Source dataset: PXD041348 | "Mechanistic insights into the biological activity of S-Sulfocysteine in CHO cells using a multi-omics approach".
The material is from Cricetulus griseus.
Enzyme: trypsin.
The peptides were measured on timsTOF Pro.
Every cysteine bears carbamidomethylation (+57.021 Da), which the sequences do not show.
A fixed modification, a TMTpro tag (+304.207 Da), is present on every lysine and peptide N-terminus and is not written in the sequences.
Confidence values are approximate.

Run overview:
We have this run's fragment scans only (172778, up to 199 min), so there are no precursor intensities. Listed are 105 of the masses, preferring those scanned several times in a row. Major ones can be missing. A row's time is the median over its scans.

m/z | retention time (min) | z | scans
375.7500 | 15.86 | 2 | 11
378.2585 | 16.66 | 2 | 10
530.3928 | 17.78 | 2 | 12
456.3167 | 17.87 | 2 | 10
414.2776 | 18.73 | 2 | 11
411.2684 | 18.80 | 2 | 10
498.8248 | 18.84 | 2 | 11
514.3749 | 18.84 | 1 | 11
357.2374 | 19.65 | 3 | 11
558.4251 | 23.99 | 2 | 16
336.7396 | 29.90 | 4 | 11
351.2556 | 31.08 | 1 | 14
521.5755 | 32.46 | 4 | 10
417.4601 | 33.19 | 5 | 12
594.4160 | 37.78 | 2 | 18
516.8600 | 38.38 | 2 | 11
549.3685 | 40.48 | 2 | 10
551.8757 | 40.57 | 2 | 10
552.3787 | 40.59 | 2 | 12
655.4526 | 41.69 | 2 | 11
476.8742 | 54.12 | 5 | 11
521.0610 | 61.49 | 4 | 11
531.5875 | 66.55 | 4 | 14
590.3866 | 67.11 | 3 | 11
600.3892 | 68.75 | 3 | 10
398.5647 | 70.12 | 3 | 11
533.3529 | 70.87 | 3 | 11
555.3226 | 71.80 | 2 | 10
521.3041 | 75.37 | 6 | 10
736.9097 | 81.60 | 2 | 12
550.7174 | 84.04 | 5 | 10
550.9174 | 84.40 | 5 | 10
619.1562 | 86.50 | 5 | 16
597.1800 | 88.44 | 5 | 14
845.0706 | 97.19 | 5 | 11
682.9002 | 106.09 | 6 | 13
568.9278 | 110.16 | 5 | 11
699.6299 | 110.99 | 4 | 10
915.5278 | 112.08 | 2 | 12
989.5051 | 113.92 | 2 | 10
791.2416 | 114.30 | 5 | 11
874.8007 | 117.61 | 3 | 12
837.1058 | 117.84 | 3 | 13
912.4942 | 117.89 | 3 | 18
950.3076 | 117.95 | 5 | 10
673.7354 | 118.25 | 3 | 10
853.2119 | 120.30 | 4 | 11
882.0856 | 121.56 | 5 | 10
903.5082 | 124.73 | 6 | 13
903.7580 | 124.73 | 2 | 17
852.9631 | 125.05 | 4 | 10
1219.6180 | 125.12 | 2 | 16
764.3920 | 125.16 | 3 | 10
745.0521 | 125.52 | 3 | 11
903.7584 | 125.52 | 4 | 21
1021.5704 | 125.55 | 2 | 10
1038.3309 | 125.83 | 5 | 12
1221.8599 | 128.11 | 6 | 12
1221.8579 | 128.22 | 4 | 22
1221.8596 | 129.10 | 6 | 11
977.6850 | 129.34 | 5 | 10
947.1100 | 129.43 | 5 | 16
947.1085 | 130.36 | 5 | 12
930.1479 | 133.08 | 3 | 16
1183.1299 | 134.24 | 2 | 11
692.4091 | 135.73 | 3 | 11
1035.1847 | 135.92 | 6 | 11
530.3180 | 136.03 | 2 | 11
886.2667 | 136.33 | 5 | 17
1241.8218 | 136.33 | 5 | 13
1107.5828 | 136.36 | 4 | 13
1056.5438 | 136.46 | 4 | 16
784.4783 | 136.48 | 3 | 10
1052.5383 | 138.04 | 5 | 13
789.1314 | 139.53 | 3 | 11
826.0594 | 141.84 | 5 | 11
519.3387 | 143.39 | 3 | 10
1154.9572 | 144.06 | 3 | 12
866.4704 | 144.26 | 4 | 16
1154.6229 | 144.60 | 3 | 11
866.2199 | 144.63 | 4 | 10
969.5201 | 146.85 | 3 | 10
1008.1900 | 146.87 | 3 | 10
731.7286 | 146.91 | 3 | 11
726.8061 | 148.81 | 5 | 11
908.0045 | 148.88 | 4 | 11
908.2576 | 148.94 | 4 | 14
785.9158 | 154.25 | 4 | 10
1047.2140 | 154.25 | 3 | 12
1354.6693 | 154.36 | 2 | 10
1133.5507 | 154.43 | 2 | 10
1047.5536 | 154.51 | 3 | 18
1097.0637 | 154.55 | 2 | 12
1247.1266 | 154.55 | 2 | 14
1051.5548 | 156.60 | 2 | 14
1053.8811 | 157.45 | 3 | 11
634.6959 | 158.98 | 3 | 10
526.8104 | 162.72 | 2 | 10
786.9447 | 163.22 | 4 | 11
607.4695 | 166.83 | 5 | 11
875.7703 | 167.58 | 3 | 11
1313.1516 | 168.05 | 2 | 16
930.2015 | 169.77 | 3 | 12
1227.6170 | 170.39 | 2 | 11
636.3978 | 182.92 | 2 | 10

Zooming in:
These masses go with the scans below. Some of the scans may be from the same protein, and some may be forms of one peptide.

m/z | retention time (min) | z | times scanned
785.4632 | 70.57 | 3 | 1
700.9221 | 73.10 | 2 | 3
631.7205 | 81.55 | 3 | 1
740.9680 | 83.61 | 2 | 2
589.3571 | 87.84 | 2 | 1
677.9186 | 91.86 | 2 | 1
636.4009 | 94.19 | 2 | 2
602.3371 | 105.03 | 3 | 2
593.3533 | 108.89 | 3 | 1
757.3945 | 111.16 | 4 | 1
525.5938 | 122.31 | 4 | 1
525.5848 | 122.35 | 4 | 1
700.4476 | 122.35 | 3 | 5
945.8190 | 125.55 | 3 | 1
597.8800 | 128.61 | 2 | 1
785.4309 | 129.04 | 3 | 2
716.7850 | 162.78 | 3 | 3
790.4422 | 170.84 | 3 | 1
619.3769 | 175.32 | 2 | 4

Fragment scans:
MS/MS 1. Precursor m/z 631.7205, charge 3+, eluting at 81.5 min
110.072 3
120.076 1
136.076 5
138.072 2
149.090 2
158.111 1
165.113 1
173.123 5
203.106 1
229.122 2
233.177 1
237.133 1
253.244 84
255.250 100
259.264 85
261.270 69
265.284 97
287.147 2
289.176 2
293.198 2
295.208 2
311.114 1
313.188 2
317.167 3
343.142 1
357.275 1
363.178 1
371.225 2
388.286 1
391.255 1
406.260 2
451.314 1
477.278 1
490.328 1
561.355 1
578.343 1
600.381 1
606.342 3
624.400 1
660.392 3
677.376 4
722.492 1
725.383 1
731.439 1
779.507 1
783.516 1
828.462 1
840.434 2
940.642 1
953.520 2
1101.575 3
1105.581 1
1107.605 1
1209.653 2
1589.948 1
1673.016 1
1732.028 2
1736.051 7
Best hit: unidentified

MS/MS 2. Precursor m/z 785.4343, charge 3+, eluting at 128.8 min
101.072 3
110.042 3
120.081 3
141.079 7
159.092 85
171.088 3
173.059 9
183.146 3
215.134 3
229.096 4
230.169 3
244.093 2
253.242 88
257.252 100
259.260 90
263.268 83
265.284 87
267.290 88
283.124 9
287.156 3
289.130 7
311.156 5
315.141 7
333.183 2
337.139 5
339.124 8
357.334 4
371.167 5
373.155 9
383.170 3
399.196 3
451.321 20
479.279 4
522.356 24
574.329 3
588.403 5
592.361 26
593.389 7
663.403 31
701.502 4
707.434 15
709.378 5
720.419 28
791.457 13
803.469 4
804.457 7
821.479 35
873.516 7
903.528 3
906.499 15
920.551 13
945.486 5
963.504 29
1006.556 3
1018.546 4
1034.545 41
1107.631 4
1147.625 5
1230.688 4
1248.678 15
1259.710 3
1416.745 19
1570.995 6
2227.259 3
Best hit: SSLAGADGALTWVNNAAK
Confidence in the match: 99%
Other contenders: n/a
Annotated peaks:
159.092  imm. W
244.093  int. GAD
371.167  int. NNAA
399.196  int. VNNA
451.321  y1+
479.279  b2+
522.356  y2+
592.361  b3+
593.389  y3+
663.403  b4+
707.434  y4+
720.419  b5+
791.457  b6+
804.457  y5-NH3+
821.479  y5+
903.528  y6-NH3+
906.499  b7+
920.551  y6+
945.486  b8-H2O+
963.504  b8+
1034.545  b9+
1147.625  b10+
1248.678  b11+
1416.745  b12-H2O+

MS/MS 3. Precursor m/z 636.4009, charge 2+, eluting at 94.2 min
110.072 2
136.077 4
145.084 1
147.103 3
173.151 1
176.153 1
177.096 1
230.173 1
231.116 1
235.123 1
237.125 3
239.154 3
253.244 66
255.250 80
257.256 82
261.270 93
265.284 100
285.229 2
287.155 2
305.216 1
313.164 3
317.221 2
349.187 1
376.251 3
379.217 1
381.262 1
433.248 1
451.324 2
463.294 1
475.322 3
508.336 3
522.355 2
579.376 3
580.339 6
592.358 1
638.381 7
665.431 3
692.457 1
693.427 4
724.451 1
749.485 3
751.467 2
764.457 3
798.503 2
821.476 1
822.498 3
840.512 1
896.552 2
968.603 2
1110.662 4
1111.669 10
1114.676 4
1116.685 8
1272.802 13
Best hit: AFGLAGK
Confidence in the match: 90%
Other contenders: n/a
Annotated peaks:
376.251  b1+
451.324  y1+
508.336  y2+
579.376  y3+
580.339  b3+
665.431  a4+
692.457  y4+
693.427  b4+
749.485  y5+
764.457  b5+
821.476  b6+
896.552  y6+

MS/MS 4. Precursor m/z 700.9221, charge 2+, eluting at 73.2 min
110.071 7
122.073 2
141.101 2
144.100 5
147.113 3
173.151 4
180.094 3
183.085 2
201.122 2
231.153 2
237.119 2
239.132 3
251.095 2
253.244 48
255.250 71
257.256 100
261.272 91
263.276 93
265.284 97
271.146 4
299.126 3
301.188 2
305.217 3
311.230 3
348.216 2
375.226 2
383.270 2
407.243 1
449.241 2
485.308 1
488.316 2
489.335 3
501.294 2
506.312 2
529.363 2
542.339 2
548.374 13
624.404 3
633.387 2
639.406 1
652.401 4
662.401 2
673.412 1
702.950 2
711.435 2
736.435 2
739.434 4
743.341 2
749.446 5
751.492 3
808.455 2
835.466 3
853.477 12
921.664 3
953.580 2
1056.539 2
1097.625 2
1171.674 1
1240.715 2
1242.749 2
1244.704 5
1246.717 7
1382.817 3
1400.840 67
Best hit: ALYSNPK
Confidence in the match: 85%
Other contenders: n/a
Annotated peaks:
305.217  cleaved tag
375.226  y4++
489.335  b2+
548.374  y2+
624.404  a3+
652.401  b3+
711.435  a4+
739.434  b4+
749.446  y4+
835.466  b5-H2O+
853.477  b5+
1400.840  precursor+

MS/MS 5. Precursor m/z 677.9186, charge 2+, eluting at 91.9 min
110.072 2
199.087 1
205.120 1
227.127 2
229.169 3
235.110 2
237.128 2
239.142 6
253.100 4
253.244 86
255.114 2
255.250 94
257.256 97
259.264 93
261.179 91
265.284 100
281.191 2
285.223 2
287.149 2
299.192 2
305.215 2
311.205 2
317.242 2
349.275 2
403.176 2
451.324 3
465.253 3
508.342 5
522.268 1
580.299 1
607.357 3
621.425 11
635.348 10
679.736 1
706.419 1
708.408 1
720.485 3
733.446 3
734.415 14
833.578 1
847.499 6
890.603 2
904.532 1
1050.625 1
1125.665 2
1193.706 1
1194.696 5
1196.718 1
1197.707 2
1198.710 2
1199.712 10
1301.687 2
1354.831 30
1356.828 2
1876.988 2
Best hit: CGLVIGK
Confidence in the match: 90%
Other contenders: n/a
Annotated peaks:
305.215  cleaved tag
451.324  y1+
465.253  b1+
508.342  y2+
522.268  b2+
607.357  a3+
621.425  y3+
635.348  b3+
720.485  y4+
734.415  b4+
833.578  y5+
847.499  b5+
890.603  y6+
904.532  b6+
1354.831  precursor+

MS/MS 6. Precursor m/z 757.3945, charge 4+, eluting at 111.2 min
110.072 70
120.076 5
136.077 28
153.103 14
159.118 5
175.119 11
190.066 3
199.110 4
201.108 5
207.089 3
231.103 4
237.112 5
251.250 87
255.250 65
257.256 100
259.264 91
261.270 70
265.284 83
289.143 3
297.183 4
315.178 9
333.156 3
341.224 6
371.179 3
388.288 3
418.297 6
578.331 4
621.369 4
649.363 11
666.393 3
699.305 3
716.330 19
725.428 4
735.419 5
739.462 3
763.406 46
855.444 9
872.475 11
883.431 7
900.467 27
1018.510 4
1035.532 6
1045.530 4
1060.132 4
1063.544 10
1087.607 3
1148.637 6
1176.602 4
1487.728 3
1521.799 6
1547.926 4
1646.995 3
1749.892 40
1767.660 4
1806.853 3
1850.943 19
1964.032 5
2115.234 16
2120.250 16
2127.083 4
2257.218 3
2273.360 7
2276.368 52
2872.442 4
Best hit: ICANHYITPMMELKPNAGSDR
Confidence in the match: 99%
Other contenders: n/a
Annotated peaks:
110.072  imm. H
136.077  imm. Y
175.119  y1+
418.297  b1+
578.331  b2+
621.369  a3+
649.363  b3+
699.305  y7-NH3+
716.330  y7+
763.406  b4+
872.475  a5+
883.431  b12++
900.467  b5+
1035.532  a6+
1045.530  b6-H2O+
1063.544  b6+
1148.637  y8+
1176.602  b7+
1487.728  b10-H2O+
1521.799  y11+
1749.892  y13+
1850.943  y14+
1964.032  y15+
2127.083  y16+

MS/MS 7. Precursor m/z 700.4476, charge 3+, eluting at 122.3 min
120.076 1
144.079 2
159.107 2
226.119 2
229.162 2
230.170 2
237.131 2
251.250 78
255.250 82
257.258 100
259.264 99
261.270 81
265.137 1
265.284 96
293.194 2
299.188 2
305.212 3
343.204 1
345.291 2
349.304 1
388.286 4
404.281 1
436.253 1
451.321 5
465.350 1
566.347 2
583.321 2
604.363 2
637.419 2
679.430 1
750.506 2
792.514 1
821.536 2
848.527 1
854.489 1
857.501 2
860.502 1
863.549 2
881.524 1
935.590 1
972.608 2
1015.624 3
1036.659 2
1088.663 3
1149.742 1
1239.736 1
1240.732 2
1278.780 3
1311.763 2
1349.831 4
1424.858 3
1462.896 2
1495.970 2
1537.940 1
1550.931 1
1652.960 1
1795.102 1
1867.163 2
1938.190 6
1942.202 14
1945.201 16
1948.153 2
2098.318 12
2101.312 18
Best hit: VAEKLEALSVK
Confidence in the match: 90%
Other contenders: n/a
Annotated peaks:
305.212  cleaved tag
404.281  b1+
451.321  y1+
604.363  b3+
637.419  y3+
750.506  y4+
821.536  y5+
848.527  y10++
1036.659  b4+
1149.742  b5+
1278.780  b6+
1349.831  b7+
1462.896  b8+
1495.970  y8+

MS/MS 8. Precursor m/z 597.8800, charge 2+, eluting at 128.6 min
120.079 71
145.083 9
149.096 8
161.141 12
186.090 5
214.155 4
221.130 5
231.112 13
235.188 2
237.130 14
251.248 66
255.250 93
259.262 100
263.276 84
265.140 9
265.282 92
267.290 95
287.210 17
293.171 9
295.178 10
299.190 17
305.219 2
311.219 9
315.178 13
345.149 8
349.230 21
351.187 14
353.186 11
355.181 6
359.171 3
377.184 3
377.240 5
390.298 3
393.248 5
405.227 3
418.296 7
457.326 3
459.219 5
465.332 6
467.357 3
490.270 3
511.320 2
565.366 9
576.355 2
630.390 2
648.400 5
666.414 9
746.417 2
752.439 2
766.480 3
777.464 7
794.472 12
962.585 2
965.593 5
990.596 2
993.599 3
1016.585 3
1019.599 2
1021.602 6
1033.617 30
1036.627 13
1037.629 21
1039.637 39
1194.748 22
Best hit: LFTQILR
Confidence in the match: 90%
Other contenders: n/a
Annotated peaks:
120.079  imm. F
390.298  a1+
418.296  b1+
565.366  b2+
630.390  y5+
648.400  b3-H2O+
666.414  b3+
766.480  a4+
777.464  y6+
794.472  b4+
1194.748  precursor+

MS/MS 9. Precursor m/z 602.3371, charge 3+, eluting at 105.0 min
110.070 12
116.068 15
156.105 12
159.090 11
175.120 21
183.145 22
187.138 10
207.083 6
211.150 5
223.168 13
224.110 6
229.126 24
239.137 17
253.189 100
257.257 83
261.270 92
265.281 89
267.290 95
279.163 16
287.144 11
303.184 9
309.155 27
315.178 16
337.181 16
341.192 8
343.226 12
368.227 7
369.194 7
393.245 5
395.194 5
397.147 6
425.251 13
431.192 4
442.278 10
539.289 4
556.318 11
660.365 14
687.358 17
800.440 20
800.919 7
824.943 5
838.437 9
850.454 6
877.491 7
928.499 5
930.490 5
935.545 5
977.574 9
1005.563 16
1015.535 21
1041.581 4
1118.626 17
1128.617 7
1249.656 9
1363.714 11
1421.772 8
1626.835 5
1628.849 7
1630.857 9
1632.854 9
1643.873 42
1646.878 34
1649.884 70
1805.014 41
Best hit: RDTLSQLMNGPIR
Confidence in the match: 90%
Other contenders: n/a
Annotated peaks:
175.120  y1+
368.227  y3-NH3+
425.251  y4-NH3+
442.278  y4+
539.289  y5-NH3+
556.318  y5+
660.365  b3-NH3+
687.358  y6+
800.440  y7+
877.491  b5+
928.499  y8+
1005.563  b6+
1015.535  y9+
1128.617  y10+
1363.714  b9+

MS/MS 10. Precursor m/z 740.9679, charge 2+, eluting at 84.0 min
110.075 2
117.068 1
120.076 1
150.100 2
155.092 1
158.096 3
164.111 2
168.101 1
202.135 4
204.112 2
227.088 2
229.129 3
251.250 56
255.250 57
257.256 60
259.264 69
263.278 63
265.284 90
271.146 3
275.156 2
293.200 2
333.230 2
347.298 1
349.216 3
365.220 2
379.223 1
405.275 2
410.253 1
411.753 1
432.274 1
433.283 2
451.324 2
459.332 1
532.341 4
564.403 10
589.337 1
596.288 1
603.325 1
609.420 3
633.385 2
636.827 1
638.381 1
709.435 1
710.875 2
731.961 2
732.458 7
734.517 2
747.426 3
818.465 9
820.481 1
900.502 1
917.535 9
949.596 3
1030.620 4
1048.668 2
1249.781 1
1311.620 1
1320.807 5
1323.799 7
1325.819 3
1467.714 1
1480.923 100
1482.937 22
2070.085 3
Best hit: QVTNAVLK
Confidence in the match: 90%
Other contenders: n/a
Annotated peaks:
405.275  a1+
451.324  y1+
532.341  b2+
564.403  y2+
633.385  b3+
731.961  precursor-H2O++
732.458  precursor-NH3++
734.517  y4+
747.426  b4+
818.465  b5+
900.502  b6-NH3+
917.535  b6+
949.596  y6+
1030.620  b7+
1048.668  y7+
1480.923  precursor+

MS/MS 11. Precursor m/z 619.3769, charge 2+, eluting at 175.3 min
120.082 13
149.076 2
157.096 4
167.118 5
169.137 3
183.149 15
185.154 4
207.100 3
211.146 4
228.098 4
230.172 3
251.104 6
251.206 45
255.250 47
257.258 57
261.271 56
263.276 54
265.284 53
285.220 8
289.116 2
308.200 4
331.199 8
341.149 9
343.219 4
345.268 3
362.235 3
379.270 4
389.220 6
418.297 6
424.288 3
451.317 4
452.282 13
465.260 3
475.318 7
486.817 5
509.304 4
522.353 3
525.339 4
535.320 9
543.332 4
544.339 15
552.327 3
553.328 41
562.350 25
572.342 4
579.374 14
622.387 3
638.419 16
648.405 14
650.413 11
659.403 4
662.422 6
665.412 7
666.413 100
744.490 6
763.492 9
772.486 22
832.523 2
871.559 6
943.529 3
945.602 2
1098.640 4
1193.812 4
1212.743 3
Best hit: no confident match

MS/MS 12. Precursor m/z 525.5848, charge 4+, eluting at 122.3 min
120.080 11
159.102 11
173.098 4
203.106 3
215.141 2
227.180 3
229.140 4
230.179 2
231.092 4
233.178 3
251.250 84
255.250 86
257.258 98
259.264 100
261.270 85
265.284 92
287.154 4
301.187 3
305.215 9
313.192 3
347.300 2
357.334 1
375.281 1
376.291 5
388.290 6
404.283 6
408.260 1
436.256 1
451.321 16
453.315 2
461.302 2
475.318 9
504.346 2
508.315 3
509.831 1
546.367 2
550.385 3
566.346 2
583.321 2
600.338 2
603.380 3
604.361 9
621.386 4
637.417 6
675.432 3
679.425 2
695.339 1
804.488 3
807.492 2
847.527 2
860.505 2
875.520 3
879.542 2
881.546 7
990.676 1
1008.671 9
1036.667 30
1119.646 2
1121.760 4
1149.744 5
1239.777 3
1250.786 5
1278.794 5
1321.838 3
The same neutral mass as scan 7, at another charge and at about the same time. Recurring here: scan 7's b1+, b3+, b4+, b5+, b6+, y1+ and y3+.
Best hit: VAEKLEALSVK
Confidence in the match: 90%
Other contenders: n/a
Annotated peaks:
305.215  cleaved tag
376.291  a1+
404.283  b1+
451.321  y1+
475.318  b2+
509.831  b4-H2O++
550.385  y2+
604.361  b3+
637.417  y3+
804.488  y9-NH3++
1008.671  a4+
1036.667  b4+
1149.744  b5+
1250.786  a6+
1278.794  b6+

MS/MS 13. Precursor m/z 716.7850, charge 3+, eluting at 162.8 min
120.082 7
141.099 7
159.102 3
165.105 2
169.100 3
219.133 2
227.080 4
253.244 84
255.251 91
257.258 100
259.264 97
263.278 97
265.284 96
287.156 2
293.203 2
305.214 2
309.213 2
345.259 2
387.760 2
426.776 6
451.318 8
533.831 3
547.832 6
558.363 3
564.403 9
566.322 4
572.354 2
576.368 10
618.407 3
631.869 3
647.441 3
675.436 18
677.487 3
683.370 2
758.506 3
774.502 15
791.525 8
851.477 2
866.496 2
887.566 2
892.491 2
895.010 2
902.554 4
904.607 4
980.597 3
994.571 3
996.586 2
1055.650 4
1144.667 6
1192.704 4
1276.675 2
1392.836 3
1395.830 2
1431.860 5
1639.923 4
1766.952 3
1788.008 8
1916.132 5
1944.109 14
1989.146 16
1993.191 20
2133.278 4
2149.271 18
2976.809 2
Best hit: unknown

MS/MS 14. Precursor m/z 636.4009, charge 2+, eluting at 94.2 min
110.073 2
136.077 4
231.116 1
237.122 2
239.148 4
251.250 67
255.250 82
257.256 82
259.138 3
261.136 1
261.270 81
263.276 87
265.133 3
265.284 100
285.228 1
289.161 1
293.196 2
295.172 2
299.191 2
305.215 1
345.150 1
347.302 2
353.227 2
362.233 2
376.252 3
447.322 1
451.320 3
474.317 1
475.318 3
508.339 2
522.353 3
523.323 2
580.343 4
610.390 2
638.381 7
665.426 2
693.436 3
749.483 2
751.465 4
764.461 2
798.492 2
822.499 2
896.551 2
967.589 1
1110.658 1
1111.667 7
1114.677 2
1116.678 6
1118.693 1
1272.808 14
Same precursor as scan 3 and at about the same time. Recurring here: that scan's b1+, b3+, b4+, b5+, y1+, y2+, y5+ and y6+.
Best hit: AFGLAGK
Confidence in the match: 90%
Other contenders: n/a
Annotated peaks:
305.215  cleaved tag
376.252  b1+
451.320  y1+
508.339  y2+
523.323  b2+
580.343  b3+
665.426  a4+
693.436  b4+
749.483  y5+
764.461  b5+
896.551  y6+

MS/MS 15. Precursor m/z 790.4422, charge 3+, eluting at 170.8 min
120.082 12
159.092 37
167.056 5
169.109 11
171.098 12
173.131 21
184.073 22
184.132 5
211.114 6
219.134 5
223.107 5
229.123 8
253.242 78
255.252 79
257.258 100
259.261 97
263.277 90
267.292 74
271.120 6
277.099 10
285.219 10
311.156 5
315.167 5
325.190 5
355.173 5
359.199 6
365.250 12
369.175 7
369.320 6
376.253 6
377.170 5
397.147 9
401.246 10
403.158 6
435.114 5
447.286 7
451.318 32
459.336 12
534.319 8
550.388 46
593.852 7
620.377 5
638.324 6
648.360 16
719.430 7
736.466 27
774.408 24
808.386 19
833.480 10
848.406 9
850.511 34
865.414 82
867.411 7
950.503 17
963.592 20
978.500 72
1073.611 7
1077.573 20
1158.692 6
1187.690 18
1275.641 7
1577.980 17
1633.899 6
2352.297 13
Best hit: AASNCGIVESILNWVK
Confidence in the match: 99%
Other contenders: n/a
Annotated peaks:
159.092  imm. W
376.253  b1+
447.286  b2+
451.318  y1+
534.319  b3+
550.388  y2+
648.360  b4+
719.430  y3-NH3+
736.466  y3+
808.386  b5+
833.480  y4-NH3+
850.511  y4+
865.414  b6+
950.503  a7+
963.592  y5+
978.500  b7+
1077.573  b8+
1275.641  b10-H2O+

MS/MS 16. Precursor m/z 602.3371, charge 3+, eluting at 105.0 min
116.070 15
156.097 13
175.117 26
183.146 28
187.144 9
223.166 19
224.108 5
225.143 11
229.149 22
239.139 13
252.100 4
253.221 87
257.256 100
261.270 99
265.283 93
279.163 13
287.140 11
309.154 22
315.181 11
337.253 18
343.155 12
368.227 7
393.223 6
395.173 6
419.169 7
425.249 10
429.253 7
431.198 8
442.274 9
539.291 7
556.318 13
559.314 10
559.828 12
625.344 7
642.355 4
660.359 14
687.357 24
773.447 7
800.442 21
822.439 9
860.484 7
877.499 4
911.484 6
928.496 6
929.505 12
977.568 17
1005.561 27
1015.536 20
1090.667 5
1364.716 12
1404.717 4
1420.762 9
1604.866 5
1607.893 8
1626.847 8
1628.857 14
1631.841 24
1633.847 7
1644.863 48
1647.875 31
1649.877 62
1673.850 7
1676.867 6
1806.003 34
The same precursor as scan 9 and at about the same time. Shared peaks include that scan's b6+, y1+, y4+, y5+, y6+, y7+, y8+ and y9+.
Best hit: RDTLSQLMNGPIR
Confidence in the match: 99%
Other contenders: n/a
Annotated peaks:
175.117  y1+
368.227  y3-NH3+
425.249  y4-NH3+
442.274  y4+
539.291  y5-NH3+
556.318  y5+
559.314  b2-NH3+
559.828  b7++
625.344  b8++
660.359  b3-NH3+
687.357  y6+
773.447  b4-NH3+
800.442  y7+
860.484  b5-NH3+
877.499  b5+
911.484  y8-NH3+
928.496  y8+
977.568  a6+
1005.561  b6+
1015.536  y9+
1420.762  b10+

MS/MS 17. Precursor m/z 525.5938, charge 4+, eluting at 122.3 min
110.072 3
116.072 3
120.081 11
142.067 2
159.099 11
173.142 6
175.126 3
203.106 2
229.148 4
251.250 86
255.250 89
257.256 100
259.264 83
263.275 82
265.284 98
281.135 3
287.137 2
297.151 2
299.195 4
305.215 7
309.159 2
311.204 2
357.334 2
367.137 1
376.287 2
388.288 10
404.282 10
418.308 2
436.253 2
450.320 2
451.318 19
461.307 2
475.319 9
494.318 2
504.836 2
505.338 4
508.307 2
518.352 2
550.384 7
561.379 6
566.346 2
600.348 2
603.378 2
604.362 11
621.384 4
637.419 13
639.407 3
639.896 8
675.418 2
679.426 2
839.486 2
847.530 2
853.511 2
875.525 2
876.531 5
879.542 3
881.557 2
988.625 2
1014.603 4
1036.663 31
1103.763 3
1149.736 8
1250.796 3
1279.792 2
The same neutral mass as scan 7, at another charge and at about the same time. Recurring here: scan 7's b1+, b3+, b4+, b5+, y1+ and y3+.
Best hit: VAEKLEALSVK
Confidence in the match: 90%
Other contenders: n/a
Annotated peaks:
305.215  cleaved tag
376.287  a1+
404.282  b1+
451.318  y1+
475.319  b2+
550.384  y2+
604.362  b3+
637.419  y3+
639.896  b6++
675.418  b7++
1036.663  b4+
1149.736  b5+

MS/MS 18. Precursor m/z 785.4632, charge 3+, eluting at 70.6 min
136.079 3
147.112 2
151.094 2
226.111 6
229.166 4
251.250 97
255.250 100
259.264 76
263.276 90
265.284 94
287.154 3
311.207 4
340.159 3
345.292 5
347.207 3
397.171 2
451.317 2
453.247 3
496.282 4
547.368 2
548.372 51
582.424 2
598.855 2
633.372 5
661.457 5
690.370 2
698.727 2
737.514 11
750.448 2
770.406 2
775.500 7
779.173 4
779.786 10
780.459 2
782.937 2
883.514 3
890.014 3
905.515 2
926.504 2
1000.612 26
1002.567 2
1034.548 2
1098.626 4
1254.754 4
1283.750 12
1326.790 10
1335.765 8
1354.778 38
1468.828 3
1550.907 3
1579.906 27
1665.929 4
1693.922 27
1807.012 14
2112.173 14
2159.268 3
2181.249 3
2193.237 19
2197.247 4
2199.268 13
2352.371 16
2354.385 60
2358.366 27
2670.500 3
Best hit: KPTSSSSAPQNIPK
Confidence in the match: 99%
Other contenders: n/a
Annotated peaks:
340.159  int. PQN
451.317  y1+
453.247  int. PQNI
548.372  y2+
598.855  b6++
633.372  b7-H2O++
661.457  y3+
737.514  b1+
775.500  y4+
779.786  precursor-NH3+++
1000.612  y6+
1283.750  b7+
1326.790  a8+
1354.778  b8+
1579.906  b10+
1665.929  a11+
1693.922  b11+
1807.012  b12+
2354.385  precursor+

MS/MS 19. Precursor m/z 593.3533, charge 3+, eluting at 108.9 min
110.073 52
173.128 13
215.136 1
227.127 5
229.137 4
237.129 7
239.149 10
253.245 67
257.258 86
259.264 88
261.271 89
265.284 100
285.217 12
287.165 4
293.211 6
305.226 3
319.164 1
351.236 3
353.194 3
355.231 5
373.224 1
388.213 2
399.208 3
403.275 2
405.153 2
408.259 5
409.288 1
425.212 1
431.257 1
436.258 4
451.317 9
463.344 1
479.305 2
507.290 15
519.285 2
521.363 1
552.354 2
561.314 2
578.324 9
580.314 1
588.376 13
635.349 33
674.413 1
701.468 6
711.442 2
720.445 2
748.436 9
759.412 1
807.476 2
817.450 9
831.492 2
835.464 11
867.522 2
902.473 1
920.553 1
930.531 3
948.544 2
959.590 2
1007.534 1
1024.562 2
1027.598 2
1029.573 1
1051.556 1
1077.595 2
Best hit: MAAGISLELHK
Confidence in the match: 99%
Other contenders: n/a
Annotated peaks:
110.073  imm. H
351.236  y3++
408.259  a1+
436.258  b1+
451.317  y1+
479.305  a2+
507.290  b2+
578.324  b3+
588.376  y2+
635.349  b4+
701.468  y3+
748.436  b5+
817.450  b6-H2O+
835.464  b6+
920.553  a7+
930.531  b7-H2O+
948.544  b7+
1077.595  b8+

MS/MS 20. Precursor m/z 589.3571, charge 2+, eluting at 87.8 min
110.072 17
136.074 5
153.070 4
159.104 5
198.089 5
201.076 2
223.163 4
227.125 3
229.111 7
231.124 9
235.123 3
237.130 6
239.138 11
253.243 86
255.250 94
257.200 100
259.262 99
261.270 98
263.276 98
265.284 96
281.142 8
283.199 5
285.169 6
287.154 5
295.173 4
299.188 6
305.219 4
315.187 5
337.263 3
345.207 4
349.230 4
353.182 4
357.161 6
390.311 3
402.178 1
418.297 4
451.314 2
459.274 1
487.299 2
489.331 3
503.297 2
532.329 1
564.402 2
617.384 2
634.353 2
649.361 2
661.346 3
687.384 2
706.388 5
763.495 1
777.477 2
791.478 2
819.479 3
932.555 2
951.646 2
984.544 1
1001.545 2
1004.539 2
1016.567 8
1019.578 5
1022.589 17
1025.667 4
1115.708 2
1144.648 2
Best hit: LACGIIAR
Confidence in the match: 90%
Other contenders: n/a
Annotated peaks:
390.311  a1+
418.297  b1+
489.331  b2+
649.361  b3+
706.388  b4+
791.478  a5+
819.479  b5+
932.555  b6+

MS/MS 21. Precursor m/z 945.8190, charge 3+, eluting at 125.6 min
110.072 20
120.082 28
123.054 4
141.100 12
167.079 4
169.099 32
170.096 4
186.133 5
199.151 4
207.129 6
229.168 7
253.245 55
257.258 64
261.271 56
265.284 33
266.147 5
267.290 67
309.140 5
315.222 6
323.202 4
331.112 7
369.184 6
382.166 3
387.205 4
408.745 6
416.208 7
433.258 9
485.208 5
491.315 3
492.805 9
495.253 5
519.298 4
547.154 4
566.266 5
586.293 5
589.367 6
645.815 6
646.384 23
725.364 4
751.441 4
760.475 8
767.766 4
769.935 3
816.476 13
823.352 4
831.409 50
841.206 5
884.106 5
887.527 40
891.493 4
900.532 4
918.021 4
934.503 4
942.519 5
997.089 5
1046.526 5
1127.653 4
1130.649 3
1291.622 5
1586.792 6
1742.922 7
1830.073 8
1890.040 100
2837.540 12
Best hit: VGGAGLGAPAAFGQSPFSQPPAAPHQN
Confidence in the match: 75%
Other contenders: n/a
Annotated peaks:
110.072  imm. H
120.082  imm. F
266.147  int. PPA
387.205  int. PAAF
416.208  y8++
566.266  y5+
589.367  b4+
645.815  y12++
646.384  b5+
831.409  y8+
887.527  b8+

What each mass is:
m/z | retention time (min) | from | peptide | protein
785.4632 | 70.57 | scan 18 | KPTSSSSAPQNIPK | Edc3
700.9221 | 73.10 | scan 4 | ALYSNPK | Scpep1
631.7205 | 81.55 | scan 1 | unlabelled | -
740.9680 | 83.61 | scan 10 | QVTNAVLK | Cul1
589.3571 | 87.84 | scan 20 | LACGIIAR | Ccs
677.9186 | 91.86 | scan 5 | CGLVIGK | Fubp3
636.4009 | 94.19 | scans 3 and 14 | AFGLAGK | Slc38a2
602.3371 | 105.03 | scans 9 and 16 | RDTLSQLMNGPIR | Scpep1
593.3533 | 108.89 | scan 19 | MAAGISLELHK | Scpep1
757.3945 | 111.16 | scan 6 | ICANHYITPMMELKPNAGSDR | Ran-specific GTPase-activating protein (A0A061I7C8)
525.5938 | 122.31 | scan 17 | VAEKLEALSVK | Ran-specific GTPase-activating protein (A0A061I7C8)
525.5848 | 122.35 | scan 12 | VAEKLEALSVK | Ran-specific GTPase-activating protein (A0A061I7C8)
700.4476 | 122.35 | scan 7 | VAEKLEALSVK | Ran-specific GTPase-activating protein (A0A061I7C8)
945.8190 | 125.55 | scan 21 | VGGAGLGAPAAFGQSPFSQPPAAPHQN (uncertain) | Fubp3, if the peptide is right
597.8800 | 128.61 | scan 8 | LFTQILR | Rras
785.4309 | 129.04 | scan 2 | SSLAGADGALTWVNNAAK | Top2b
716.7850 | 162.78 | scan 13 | unlabelled | -
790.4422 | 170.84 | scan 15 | AASNCGIVESILNWVK | Top2b
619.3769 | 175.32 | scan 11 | unlabelled | -

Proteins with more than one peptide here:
- Scans 2 and 15: 2 peptides of DNA topoisomerase 2 (Top2b, A0A098KXG8). These scans cover residues 4-21 and 410-425 of its 1612 residues.
- Scans 4, 9, 16 and 19: 3 peptides of Carboxypeptidase (Scpep1, G3H1D5). These scans cover residues 172-182, 306-318 and 401-407 of its 455 residues.
- Scans 6, 7, 12 and 17: 2 peptides of Ran-specific GTPase-activating protein (H671_4g12087, A0A061I7C8). These scans cover residues 116-136 and 197-207 of its 221 residues.